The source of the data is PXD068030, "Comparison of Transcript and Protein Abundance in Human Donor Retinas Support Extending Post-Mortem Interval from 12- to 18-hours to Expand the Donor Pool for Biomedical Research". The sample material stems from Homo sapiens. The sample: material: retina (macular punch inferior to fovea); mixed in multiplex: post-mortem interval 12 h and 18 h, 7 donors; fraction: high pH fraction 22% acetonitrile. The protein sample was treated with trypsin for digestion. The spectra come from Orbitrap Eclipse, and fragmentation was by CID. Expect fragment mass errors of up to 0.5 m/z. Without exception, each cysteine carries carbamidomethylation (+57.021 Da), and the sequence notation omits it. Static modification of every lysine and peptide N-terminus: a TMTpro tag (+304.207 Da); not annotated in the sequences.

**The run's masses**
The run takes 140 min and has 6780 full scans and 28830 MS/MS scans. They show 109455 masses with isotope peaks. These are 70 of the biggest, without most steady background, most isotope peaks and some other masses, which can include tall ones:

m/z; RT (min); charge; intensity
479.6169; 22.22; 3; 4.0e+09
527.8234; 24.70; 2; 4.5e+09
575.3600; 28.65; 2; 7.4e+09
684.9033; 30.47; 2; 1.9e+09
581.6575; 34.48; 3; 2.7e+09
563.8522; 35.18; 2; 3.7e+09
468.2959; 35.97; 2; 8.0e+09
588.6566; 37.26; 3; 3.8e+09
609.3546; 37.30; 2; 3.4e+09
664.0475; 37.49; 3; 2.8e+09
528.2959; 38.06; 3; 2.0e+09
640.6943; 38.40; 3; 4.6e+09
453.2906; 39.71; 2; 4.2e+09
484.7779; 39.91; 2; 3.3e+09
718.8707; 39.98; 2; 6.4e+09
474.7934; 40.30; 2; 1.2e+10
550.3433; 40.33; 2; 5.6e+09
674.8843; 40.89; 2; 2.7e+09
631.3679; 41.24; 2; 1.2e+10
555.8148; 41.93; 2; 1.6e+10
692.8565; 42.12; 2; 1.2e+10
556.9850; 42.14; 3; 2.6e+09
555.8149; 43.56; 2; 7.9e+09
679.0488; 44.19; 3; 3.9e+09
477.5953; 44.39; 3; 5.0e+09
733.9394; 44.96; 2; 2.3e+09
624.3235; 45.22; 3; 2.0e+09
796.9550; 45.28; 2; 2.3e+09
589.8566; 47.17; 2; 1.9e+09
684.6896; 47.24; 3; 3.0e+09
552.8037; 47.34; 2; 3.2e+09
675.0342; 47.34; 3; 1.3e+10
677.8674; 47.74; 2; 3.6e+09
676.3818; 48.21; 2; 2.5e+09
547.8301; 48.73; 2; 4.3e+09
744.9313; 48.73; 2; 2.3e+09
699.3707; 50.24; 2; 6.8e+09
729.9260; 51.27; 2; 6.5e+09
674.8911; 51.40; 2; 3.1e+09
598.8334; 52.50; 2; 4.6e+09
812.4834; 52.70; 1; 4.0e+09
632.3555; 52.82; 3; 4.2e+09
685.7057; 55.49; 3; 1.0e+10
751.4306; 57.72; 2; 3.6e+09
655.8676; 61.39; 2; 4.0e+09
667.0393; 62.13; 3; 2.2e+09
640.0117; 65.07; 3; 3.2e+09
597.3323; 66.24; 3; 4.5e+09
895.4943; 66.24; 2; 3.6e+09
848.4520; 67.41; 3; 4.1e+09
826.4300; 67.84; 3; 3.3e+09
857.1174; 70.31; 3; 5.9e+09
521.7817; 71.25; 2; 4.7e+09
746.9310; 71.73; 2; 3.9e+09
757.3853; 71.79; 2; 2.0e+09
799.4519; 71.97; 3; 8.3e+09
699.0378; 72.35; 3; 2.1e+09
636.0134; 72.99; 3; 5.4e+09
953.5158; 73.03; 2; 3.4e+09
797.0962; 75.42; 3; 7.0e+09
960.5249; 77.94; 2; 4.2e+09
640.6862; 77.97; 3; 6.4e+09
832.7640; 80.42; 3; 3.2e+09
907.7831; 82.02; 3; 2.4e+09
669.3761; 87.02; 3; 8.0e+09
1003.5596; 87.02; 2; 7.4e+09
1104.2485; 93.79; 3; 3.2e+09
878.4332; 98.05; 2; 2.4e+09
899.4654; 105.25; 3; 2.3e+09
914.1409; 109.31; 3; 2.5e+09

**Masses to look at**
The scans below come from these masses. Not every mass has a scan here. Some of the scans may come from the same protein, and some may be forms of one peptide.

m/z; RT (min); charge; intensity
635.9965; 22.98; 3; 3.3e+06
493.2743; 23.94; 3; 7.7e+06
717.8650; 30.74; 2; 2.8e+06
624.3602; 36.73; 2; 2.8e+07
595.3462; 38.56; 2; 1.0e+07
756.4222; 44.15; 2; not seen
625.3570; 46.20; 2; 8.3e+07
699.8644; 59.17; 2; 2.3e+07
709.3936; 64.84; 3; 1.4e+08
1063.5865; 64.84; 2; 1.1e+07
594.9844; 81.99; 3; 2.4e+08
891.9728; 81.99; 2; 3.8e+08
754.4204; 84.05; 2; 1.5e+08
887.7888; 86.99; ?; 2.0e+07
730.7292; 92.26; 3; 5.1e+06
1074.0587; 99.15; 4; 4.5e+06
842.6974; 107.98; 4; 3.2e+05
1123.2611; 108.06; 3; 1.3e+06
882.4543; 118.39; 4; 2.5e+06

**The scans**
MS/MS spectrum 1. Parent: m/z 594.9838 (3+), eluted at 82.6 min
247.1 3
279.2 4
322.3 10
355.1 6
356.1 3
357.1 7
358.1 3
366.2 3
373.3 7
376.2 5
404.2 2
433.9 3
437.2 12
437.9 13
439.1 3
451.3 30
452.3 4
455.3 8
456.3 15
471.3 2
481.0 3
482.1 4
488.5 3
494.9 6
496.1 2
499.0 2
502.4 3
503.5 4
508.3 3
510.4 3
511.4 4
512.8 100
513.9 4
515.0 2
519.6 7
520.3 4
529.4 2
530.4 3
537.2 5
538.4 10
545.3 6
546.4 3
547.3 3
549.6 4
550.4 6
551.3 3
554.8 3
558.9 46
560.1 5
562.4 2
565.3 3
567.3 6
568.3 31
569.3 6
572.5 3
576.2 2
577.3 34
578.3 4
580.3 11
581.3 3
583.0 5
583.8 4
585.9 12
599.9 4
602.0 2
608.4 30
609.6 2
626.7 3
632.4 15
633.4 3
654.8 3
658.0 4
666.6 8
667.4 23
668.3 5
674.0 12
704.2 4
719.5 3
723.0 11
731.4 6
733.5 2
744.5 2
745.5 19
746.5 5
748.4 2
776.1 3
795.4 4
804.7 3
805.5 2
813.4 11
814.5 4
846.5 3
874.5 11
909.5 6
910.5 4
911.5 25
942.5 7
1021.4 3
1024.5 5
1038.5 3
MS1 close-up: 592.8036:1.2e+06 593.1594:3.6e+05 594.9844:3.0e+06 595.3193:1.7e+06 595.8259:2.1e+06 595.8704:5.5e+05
Assignments:
y(2) +FR 322.3
y(3) +D 437.2
y(4) +M 568.3
y(5) +V 667.4
y(6) +Q 795.4
y(7) +N 909.5
y(8) +E 1038.5
b(1) +V 404.2
b(3) +DI 632.4
b(4) +I 745.5
b(5) +E 874.5
b(5)++ 437.9
b(7)++ +NQ 558.9
b(8)++ +V 608.4
b(9)++ +M 674.0
y(4) isotope 569.3
b(3) isotope 633.4
y(5) isotope 668.3
b(4) isotope 746.5
y(7) isotope 910.5
Best hit: VDIIENQVMDFR (confidence 99%)
From: Glutathione S-transferase Mu 3 (GSTM3, P21266)

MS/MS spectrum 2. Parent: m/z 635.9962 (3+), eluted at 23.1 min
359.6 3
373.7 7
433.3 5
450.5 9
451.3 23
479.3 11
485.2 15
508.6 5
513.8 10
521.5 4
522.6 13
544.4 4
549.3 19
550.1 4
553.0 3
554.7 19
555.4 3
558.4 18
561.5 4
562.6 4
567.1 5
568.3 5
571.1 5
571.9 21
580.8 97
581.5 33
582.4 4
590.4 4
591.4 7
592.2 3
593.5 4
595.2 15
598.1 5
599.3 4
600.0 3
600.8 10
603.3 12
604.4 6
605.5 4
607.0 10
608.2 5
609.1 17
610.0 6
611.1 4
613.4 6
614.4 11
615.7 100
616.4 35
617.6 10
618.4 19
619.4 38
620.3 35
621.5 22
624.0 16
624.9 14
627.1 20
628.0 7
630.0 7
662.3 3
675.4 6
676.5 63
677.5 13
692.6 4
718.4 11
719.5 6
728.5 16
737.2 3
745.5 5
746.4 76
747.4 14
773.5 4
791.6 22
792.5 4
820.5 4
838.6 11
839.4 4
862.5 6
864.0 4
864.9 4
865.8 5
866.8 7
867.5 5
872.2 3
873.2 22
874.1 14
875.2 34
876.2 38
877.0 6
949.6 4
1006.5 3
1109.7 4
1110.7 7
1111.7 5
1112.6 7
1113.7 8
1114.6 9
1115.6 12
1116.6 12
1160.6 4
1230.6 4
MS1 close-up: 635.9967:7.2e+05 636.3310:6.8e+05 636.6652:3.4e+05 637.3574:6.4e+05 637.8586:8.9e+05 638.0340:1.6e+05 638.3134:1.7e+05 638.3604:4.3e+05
Assignments:
y(1) +K 451.3
y(3) +PA 619.4
y(4) +G 676.5
y(5) +D 791.6
y(6) +A 862.5
y(7) +S 949.6
y(8) +G 1006.5
y(10) +PG 1160.6
y(10)++ 580.8
b(4) 746.4
b(7)++ +PGG 479.3
b(9) +SA 1115.6
b(9)++ 558.4
b(10) +D 1230.6
b(10)++ 615.7
b(13)++ +GPA 728.5
y(10)-H2O++ 571.9
b(8)-H2O++ 513.8
b(9)-H2O++ 549.3
b(10)-H2O++ 607.0
a(4) 718.4
y(4) isotope 677.5
b(4) isotope 747.4
y(5) isotope 792.5
Best hit: GCSHPGGSADGPAK (confidence 99%)
From: DNA repair protein complementing XP-C cells (XPC, Q01831)

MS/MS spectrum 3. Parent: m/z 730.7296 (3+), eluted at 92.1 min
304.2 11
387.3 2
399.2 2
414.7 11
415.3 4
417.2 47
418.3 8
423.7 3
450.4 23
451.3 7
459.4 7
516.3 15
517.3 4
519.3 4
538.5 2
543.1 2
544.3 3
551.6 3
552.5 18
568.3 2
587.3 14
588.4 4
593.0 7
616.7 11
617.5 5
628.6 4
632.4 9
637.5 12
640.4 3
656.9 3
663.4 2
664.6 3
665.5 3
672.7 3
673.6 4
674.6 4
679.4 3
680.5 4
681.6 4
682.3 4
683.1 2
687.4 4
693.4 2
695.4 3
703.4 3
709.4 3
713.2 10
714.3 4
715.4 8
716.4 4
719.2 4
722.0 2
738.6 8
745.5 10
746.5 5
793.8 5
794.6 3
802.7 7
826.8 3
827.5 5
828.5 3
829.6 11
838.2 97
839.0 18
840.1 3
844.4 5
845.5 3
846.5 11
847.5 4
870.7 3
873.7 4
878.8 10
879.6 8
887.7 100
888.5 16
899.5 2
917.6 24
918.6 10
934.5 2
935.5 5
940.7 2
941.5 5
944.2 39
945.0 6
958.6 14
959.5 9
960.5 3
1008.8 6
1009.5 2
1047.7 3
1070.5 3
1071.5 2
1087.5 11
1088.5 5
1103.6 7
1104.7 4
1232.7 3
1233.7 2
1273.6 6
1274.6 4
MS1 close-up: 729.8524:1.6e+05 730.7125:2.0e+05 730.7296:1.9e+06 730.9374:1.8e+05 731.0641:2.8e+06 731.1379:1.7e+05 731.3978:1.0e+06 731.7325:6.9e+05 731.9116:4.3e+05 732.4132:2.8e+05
Assignments:
y(2) +ER 304.2
y(3) +I 417.2
y(4) +V 516.3
y(5) +A 587.3
y(6) +Q 715.4
y(7) +E 844.4
y(8) +N 958.6
y(9) +E 1087.5
y(9)++ 544.3
y(10) +W 1273.6
y(10)++ 637.5
b(2) +DV 519.3
b(3) +L 632.4
b(4) +L 745.5
b(5) +T 846.5
b(6) +A 917.6
b(7) +W 1103.6
b(7)++ 552.5
b(8) +E 1232.7
b(8)++ 616.7
b(12)++ 838.2
b(13)++ +V 887.7
b(14)++ +I 944.2
y(3)-H2O 399.2
b(6)-H2O 899.5
y(3) isotope 418.3
y(4) isotope 517.3
y(5) isotope 588.4
y(6) isotope 716.4
b(4) isotope 746.5
y(7) isotope 845.5
b(5) isotope 847.5
b(6) isotope 918.6
y(8) isotope 959.5
y(9) isotope 1088.5
b(7) isotope 1104.7
b(8) isotope 1233.7
y(10) isotope 1274.6
Best hit: DVLLTAWENEQAVIER (confidence 99%)
From: DNA repair protein complementing XP-C cells (XPC, Q01831)

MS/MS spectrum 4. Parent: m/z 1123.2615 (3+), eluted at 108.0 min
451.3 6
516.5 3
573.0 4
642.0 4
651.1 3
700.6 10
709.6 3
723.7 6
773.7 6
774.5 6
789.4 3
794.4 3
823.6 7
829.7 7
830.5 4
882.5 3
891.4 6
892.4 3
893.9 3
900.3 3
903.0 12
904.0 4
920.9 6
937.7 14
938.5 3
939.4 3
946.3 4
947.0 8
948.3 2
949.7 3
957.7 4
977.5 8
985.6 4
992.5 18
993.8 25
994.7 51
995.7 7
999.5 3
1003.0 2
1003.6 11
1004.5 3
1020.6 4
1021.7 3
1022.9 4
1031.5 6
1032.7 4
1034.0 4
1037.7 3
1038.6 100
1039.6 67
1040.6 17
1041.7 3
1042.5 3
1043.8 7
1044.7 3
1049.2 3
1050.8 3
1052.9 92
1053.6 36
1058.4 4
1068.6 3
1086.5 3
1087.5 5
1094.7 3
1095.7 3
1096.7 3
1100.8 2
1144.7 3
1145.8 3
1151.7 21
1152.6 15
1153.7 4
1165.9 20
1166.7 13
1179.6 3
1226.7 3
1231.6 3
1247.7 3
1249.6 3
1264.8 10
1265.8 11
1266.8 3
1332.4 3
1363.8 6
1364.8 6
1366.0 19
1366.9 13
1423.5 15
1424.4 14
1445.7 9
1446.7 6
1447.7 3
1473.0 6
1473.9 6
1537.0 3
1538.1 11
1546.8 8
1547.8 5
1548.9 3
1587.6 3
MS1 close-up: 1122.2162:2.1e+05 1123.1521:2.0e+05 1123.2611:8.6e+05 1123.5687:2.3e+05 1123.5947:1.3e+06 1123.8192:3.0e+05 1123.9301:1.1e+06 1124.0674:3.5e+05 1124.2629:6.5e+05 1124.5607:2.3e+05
Assignments:
y(1) +K 451.3
y(4) +DDL 794.4
y(6) +PF 1038.6
y(7) +L 1151.7
y(8) +L 1264.8
y(9) +V 1363.8
b(5) 891.4
b(6) +T 992.5
b(10) 1445.7
b(15)++ 1003.0
b(16)++ +V 1052.9
b(18)++ +LL 1165.9
y(8)-NH3 1247.7
b(14)-H2O++ 937.7
b(5) isotope 892.4
y(6) isotope 1039.6
y(7) isotope 1152.6
b(10) isotope 1446.7
Best hit: NVEDETPQDLTEESLVLLPFDDLK (confidence 90%)
From: NF-kappa-B inhibitor epsilon (NFKBIE, O00221)

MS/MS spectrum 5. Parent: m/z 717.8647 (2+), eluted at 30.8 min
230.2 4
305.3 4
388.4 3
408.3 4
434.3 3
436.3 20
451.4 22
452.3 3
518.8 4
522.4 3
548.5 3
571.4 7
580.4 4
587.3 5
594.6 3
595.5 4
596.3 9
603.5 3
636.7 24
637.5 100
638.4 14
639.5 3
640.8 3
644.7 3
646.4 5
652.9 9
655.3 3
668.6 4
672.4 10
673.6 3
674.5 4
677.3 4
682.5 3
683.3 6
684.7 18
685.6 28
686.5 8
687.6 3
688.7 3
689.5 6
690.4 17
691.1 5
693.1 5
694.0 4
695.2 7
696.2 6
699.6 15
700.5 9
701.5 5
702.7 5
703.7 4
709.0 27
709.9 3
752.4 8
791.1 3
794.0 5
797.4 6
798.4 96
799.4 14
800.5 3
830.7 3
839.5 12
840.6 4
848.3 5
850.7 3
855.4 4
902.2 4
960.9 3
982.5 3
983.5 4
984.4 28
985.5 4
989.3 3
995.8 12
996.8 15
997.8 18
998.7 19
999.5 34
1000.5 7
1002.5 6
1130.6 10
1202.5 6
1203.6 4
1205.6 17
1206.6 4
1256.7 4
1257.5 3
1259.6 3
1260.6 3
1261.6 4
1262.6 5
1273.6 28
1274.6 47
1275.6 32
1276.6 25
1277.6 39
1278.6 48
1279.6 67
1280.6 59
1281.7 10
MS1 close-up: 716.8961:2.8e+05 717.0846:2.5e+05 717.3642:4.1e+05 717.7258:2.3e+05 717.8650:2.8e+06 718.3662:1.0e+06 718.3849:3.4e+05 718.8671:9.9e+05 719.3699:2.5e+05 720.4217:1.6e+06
Assignments:
y(1) +K 451.4
y(2) +E 580.4
y(3) +G 637.5
y(4) +D 752.4
y(5) +S 839.5
y(6) +C 999.5
b(1) +M 436.3
b(2) +C 596.3
b(3) +S 683.3
b(4) +D 798.4
b(5) +G 855.4
b(6) +E 984.4
y(6)-NH3 982.5
a(1) 408.3
a(3) 655.3
prec-H2O++ 709.0
y(1) isotope 452.3
y(3) isotope 638.4
b(4) isotope 799.4
y(5) isotope 840.6
b(6) isotope 985.5
y(6) isotope 1000.5
Best hit: MCSDGEK (confidence 99%)
From: DNA repair protein complementing XP-C cells (XPC, Q01831)

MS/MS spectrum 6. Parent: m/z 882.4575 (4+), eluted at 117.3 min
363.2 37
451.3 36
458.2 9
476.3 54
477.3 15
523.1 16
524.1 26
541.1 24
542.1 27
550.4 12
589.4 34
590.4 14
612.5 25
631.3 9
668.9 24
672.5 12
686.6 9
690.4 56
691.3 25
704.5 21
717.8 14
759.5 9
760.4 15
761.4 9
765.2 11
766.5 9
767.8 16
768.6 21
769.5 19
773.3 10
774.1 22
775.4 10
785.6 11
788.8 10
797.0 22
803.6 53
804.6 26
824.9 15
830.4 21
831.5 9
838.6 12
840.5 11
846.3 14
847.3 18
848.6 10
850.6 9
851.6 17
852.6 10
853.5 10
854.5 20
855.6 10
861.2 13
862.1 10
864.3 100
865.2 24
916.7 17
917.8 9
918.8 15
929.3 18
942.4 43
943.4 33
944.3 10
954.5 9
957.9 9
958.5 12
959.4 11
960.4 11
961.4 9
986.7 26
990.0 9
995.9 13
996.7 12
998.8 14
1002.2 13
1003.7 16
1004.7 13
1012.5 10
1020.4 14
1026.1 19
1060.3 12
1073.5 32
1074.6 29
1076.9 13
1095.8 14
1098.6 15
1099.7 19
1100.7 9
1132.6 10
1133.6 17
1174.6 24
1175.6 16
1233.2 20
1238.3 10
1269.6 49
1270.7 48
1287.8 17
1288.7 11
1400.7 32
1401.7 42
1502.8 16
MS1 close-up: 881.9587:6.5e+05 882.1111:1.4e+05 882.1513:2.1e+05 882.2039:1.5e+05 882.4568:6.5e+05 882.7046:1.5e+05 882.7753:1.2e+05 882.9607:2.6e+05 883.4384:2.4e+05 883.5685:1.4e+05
Assignments: no ion series assigned
Best hit: unknown

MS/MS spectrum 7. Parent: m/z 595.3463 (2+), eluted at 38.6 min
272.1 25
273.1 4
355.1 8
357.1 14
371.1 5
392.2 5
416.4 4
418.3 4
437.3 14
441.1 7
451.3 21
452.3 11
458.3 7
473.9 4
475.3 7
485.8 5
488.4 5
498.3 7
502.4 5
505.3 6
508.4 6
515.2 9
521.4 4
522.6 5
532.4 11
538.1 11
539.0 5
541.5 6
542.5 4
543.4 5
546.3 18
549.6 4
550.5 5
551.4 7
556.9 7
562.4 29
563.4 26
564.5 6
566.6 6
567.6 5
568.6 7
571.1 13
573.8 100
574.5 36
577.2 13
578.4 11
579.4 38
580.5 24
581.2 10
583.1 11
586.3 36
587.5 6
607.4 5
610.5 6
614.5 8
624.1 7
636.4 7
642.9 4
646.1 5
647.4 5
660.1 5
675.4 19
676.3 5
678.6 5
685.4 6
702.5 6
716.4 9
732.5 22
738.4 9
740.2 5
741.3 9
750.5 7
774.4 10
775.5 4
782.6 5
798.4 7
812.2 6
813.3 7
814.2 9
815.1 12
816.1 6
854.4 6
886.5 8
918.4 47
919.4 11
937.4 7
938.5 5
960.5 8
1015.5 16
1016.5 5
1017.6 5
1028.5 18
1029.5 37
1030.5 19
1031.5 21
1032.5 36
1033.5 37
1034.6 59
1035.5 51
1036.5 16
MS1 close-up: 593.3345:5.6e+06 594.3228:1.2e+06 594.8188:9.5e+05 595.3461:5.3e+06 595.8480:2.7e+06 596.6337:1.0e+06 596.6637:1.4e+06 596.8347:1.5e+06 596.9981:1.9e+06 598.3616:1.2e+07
Assignments:
y(4) 458.3
y(5) +G 515.2
y(7) +GL 685.4
y(8) +L 798.4
b(1) +S 392.2
b(2) +L 505.3
b(3) +G 562.4
b(4) +L 675.4
b(5) +G 732.5
b(7) +PG 886.5
b(8) +E 1015.5
y(5)-NH3 498.3
prec-H2O++ 586.3
b(4) isotope 676.3
b(8) isotope 1016.5
Best hit: SLGLGPGER (confidence 90%)
From: S1 RNA-binding domain-containing protein 1 (SRBD1, Q8N5C6)

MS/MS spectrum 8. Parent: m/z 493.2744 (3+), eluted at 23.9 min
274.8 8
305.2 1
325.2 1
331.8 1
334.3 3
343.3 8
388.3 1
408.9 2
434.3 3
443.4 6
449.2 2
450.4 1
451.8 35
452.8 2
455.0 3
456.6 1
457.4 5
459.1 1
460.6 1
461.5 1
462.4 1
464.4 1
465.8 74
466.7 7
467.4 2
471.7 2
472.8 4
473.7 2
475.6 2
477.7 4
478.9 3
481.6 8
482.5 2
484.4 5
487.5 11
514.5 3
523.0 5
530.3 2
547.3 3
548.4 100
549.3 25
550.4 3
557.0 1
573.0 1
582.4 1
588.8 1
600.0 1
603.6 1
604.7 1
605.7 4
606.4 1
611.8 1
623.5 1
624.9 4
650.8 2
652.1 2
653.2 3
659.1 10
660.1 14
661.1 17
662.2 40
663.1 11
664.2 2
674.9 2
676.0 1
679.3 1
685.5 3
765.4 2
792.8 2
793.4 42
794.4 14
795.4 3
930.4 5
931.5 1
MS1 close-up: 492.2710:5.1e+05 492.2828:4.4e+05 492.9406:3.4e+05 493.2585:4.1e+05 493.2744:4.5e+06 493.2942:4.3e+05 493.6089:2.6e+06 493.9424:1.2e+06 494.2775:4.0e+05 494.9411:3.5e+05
Assignments:
y(2) +PK 548.4
y(3) +H 685.5
y(6)++ +NNM 523.0
b(3) +ENN 662.2
b(4) +M 793.4
y(5)++ or b(5)++ 465.8
prec-H2O+++ 487.5
y(2) isotope 549.3
b(3) isotope 663.1
b(4) isotope 794.4
Best hit: ENNMHPK (confidence 99%)
From: RAB7A-interacting MON1-CCZ1 complex subunit 1 (RIMOC1, A6NDU8)

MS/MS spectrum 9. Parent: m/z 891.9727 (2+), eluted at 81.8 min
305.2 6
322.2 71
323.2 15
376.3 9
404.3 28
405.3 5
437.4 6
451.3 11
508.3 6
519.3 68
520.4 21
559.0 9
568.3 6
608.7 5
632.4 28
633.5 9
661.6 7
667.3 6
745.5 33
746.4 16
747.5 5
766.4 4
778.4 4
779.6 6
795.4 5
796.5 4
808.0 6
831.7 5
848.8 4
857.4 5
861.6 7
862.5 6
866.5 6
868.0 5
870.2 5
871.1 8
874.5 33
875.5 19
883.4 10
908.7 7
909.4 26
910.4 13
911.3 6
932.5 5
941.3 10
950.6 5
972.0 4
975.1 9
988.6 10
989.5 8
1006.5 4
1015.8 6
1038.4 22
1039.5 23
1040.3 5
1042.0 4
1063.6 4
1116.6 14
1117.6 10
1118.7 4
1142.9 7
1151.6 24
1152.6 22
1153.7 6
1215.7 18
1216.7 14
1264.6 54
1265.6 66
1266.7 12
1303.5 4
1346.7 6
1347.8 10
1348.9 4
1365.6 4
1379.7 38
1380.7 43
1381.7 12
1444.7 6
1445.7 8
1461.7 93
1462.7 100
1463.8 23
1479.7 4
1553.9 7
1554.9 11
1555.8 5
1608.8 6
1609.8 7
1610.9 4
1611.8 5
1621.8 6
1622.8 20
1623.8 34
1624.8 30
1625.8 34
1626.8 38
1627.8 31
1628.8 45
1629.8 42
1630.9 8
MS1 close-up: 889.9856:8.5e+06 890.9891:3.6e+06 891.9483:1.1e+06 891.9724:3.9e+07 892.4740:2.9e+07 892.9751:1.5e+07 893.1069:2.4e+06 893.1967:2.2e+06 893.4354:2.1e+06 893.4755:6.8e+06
Same neutral mass as scan 1, at another charge. Recurring here: scan 1's b(4), b(5), y(2), y(4), y(5), y(6), y(7) and y(8).
Assignments:
y(2) +FR 322.2
y(4) +MD 568.3
y(5) +V 667.3
y(6) +Q 795.4
y(7) +N 909.4
y(8) +E 1038.4
y(9) +I 1151.6
y(10) +I 1264.6
y(11) +D 1379.7
b(1) +V 404.3
b(2) +D 519.3
b(3) +I 632.4
b(4) +I 745.5
b(5) +E 874.5
b(6) +N 988.6
b(7) +Q 1116.6
b(8) +V 1215.7
b(9) +M 1346.7
b(10) +D 1461.7
b(11) +F 1608.8
y(2)-NH3 305.2
y(6)-NH3 778.4
b(10)-NH3 1444.7
a(1) 376.3
b(1) isotope 405.3
b(2) isotope 520.4
b(3) isotope 633.5
b(4) isotope 746.4
b(5) isotope 875.5
y(7) isotope 910.4
b(7) isotope 1117.6
y(9) isotope 1152.6
b(8) isotope 1216.7
b(10) isotope 1462.7
b(11) isotope 1609.8
Best hit: VDIIENQVMDFR (confidence 99%)
From: Glutathione S-transferase Mu 3 (GSTM3, P21266)

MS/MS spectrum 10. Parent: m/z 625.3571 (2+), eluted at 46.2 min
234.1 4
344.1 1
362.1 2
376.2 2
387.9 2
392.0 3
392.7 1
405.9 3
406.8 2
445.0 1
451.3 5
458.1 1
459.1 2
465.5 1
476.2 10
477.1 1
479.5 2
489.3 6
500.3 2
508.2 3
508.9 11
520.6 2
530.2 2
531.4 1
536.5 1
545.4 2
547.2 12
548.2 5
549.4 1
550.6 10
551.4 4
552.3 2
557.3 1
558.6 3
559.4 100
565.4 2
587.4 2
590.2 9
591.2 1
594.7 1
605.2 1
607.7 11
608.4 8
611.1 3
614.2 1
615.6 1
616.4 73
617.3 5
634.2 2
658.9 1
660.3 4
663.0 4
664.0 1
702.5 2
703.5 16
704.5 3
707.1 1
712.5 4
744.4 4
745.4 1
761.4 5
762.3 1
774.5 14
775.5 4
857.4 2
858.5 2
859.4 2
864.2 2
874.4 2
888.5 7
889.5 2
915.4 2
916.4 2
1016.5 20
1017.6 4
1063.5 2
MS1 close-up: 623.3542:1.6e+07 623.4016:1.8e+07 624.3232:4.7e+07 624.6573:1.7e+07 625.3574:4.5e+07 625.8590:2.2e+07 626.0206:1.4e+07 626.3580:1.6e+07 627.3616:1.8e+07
Assignments:
y(2) +TN 234.1
y(3) +Q 362.1
y(4) +N 476.2
y(5) +A 547.2
y(6) +I 660.3
y(7) +T 761.4
y(8) +I 874.4
b(2) +AI 489.3
b(3) +T 590.2
b(4) +I 703.5
b(5) +A 774.5
b(6) +N 888.5
b(7) +Q 1016.5
prec-H2O++ 616.4
y(4) isotope 477.1
y(5) isotope 548.2
b(3) isotope 591.2
b(4) isotope 704.5
y(7) isotope 762.3
b(5) isotope 775.5
b(6) isotope 889.5
b(7) isotope 1017.6
Best hit: AITIANQTN (confidence 99%)
From: Dihydropyrimidinase-related protein 2 (DPYSL2, Q16555)

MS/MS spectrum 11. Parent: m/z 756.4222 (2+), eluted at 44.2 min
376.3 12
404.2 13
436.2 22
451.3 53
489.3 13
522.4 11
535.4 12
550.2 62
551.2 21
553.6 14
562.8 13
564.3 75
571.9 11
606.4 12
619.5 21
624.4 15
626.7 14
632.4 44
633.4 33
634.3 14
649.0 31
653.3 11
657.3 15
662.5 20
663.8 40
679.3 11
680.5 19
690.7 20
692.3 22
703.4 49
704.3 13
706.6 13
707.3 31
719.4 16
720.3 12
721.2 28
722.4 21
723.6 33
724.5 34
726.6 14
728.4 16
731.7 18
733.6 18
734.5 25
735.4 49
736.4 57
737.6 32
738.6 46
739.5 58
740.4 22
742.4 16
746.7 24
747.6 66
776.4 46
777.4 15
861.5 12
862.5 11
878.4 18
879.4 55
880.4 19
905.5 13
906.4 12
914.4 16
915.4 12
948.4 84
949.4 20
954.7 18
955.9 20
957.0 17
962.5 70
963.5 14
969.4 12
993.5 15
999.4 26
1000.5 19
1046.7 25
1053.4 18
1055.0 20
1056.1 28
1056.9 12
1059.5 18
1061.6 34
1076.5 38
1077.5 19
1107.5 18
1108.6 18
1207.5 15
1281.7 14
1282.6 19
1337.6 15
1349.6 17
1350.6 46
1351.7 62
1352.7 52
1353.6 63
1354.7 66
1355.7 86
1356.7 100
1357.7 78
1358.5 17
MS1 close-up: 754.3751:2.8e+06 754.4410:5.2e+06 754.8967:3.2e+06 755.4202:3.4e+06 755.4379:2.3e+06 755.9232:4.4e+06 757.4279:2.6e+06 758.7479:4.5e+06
Assignments:
y(1) +K 451.3
y(2) +I 564.3
y(3) +D 679.3
y(4) +G 736.4
y(6) +PE 962.5
y(7) +N 1076.5
b(1) +M 436.2
b(2) +N 550.2
b(4) +PE 776.4
b(6) +GD 948.4
b(7) +I 1061.6
y(7)-NH3 1059.5
a(2) 522.4
prec-H2O++ 747.6
b(2) isotope 551.2
b(4) isotope 777.4
b(6) isotope 949.4
y(6) isotope 963.5
y(7) isotope 1077.5
Best hit: MNPEGDIK (confidence 98%)
From: Solute carrier family 22 member 23 (SLC22A23, A1A5C7)

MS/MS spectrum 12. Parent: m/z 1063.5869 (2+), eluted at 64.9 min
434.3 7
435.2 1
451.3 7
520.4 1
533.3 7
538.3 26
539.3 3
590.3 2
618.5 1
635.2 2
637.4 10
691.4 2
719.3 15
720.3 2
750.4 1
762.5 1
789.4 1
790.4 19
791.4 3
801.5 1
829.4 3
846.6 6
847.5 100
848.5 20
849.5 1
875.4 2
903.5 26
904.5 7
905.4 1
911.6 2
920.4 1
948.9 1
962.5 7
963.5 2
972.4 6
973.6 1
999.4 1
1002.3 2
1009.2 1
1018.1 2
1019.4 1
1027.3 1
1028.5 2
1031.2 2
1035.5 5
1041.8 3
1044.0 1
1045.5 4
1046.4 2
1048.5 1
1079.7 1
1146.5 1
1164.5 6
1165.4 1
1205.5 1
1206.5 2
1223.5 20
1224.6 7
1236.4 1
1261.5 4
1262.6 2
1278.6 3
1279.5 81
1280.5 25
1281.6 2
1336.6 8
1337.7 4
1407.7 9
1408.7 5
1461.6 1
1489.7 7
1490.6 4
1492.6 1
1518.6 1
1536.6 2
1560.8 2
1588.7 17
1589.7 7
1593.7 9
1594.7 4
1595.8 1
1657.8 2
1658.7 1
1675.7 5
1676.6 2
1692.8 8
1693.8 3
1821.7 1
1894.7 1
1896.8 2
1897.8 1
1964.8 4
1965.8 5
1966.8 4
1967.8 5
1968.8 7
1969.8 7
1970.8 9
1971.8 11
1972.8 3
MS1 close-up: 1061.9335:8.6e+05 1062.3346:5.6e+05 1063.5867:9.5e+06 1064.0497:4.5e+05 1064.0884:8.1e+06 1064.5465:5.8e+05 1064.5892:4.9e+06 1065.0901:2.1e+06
Assignments:
y(1) +K 451.3
y(2) +S 538.3
y(3) +V 637.4
y(4) +L 750.4
y(5) +P 847.5
y(6) +D 962.5
y(8) +CT 1223.5
y(9) +I 1336.6
y(10) +A 1407.7
y(12) +GE 1593.7
y(13) +V 1692.8
b(2) +EV 533.3
b(3) +G 590.3
b(4) +E 719.3
b(5) +A 790.4
b(6) +I 903.5
b(8) +CT 1164.5
b(9) +D 1279.5
b(11) +PL 1489.7
b(12) +V 1588.7
b(13) +S 1675.7
y(5)-H2O 829.4
b(9)-H2O 1261.5
b(13)-H2O 1657.8
a(6) 875.4
a(7) 1035.5
a(12) 1560.8
y(2) isotope 539.3
b(4) isotope 720.3
b(5) isotope 791.4
y(5) isotope 848.5
b(6) isotope 904.5
y(6) isotope 963.5
b(8) isotope 1165.4
y(8) isotope 1224.6
b(9)-H2O isotope 1262.6
b(9) isotope 1280.5
y(9) isotope 1337.7
y(10) isotope 1408.7
b(11) isotope 1490.6
b(12) isotope 1589.7
y(12) isotope 1594.7
b(13)-H2O isotope 1658.7
b(13) isotope 1676.6
y(13) isotope 1693.8
Best hit: EVGEAICTDPLVSK (confidence 99%)
From: Succinate-semialdehyde dehydrogenase, mitochondrial (ALDH5A1, P51649)

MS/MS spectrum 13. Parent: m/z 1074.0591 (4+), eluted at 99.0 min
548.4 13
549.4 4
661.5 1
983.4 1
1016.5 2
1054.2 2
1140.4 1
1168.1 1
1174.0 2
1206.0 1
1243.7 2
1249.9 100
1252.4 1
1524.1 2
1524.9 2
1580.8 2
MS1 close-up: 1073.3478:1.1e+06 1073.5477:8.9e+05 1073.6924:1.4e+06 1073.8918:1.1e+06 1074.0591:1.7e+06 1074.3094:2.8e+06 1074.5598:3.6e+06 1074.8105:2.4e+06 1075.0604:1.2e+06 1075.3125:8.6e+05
Assignments:
y(2) +PK 548.4
y(3) +I 661.5
b(26)++ 1524.1
y(2) isotope 549.4
Best hit: VVDNPIYLSDM(ox)GAALTGAESHELQDVLEETNIPK (confidence 60%)
From: Lon protease homolog, mitochondrial (LONP1, P36776), if the peptide is right

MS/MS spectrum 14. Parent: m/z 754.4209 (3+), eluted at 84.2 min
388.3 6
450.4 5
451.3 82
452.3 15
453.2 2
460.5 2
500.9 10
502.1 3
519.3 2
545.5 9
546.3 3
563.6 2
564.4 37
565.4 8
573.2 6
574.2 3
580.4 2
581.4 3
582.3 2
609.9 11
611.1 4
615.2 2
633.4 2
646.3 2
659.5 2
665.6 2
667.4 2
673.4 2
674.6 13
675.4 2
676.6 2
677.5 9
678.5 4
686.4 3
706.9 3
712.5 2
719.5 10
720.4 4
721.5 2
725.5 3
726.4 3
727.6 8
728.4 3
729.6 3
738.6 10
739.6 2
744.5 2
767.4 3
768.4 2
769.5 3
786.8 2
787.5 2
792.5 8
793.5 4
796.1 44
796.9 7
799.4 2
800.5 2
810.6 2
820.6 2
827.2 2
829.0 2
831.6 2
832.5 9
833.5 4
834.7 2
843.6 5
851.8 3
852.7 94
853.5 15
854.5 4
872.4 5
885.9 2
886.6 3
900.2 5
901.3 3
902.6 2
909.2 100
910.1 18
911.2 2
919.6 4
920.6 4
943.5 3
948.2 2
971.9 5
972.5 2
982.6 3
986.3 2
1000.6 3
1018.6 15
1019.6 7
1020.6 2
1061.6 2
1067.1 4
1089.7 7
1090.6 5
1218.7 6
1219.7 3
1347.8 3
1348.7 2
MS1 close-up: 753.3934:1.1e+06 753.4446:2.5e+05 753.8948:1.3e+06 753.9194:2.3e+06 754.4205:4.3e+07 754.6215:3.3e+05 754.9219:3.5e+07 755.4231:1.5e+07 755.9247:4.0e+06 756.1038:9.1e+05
Assignments: no ion series assigned
Best hit: not identified

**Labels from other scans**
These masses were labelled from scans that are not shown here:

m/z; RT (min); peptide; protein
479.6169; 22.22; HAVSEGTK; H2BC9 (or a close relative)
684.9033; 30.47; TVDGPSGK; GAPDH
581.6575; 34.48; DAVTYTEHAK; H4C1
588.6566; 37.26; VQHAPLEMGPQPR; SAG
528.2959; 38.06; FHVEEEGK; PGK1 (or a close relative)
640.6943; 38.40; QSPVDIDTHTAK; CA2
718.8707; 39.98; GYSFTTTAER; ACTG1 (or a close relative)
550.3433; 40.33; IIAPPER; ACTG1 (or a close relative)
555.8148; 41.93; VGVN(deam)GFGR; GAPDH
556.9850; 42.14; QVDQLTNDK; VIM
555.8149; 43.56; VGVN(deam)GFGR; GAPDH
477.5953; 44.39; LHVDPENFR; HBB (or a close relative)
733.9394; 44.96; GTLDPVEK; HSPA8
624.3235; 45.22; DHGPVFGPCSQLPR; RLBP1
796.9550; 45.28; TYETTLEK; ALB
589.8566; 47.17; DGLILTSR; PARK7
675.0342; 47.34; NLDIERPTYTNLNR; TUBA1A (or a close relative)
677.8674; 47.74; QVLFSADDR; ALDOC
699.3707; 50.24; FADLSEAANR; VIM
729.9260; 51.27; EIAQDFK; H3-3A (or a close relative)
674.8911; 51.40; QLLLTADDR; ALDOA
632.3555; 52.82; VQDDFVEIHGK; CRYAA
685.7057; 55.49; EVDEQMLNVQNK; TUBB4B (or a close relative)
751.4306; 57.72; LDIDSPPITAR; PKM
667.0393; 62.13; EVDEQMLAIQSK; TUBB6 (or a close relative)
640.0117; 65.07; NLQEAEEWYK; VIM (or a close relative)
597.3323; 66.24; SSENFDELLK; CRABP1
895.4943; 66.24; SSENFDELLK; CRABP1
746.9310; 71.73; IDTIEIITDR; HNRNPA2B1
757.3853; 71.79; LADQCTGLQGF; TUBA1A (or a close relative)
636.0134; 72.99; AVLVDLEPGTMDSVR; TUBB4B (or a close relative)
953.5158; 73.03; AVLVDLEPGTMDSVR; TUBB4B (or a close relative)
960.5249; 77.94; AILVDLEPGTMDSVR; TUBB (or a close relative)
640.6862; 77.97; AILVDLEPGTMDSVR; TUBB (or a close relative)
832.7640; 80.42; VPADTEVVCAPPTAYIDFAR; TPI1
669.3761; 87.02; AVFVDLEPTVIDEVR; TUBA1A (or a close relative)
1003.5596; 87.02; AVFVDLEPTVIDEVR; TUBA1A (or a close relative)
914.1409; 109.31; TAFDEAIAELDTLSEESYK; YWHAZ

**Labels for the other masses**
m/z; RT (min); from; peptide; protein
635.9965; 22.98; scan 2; GCSHPGGSADGPAK; XPC
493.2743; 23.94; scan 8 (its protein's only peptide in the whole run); ENNMHPK; RIMOC1 (rests on one peptide)
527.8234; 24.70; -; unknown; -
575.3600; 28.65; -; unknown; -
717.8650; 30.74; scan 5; MCSDGEK; XPC
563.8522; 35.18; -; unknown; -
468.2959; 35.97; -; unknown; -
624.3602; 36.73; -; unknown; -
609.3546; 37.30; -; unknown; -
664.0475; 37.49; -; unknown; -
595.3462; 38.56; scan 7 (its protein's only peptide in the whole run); SLGLGPGER; SRBD1 (rests on one peptide)
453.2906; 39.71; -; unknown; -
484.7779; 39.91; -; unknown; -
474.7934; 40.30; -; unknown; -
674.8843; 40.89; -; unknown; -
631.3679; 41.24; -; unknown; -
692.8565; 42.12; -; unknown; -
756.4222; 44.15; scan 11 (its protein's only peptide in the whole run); MNPEGDIK; SLC22A23 (rests on one peptide)
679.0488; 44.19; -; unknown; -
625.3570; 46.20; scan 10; AITIANQTN; DPYSL2
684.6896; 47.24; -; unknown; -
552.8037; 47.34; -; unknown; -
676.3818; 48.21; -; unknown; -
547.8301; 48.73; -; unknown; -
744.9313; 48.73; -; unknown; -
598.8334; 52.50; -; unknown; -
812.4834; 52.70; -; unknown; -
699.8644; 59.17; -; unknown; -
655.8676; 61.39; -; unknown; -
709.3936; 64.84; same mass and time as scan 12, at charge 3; EVGEAICTDPLVSK; ALDH5A1
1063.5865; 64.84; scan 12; EVGEAICTDPLVSK; ALDH5A1
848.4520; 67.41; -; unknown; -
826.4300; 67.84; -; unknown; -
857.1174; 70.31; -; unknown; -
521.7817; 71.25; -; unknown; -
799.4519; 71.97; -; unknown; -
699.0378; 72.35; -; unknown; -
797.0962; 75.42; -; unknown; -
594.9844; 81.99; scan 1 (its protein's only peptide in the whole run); VDIIENQVMDFR; GSTM3 (rests on one peptide)
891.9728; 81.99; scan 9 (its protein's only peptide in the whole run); VDIIENQVMDFR; GSTM3 (rests on one peptide)
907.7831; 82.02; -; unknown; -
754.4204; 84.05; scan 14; unknown; -
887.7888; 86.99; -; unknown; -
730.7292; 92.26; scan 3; DVLLTAWENEQAVIER; XPC
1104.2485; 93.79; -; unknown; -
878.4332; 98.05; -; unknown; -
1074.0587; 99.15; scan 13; VVDNPIYLSDM(ox)GAALTGAESHELQDVLEETNIPK (uncertain); LONP1, if the peptide is right
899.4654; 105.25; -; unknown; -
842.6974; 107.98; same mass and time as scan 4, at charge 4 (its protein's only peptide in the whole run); NVEDETPQDLTEESLVLLPFDDLK; NFKBIE (rests on one peptide)
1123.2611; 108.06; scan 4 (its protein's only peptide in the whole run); NVEDETPQDLTEESLVLLPFDDLK; NFKBIE (rests on one peptide)
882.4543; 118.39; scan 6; unknown; -

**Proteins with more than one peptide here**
- Scans 2, 3 and 5: 3 peptides of DNA repair protein complementing XP-C cells (XPC, Q01831). These scans cover residues 59-72, 513-519 and 819-834 of its 940 residues.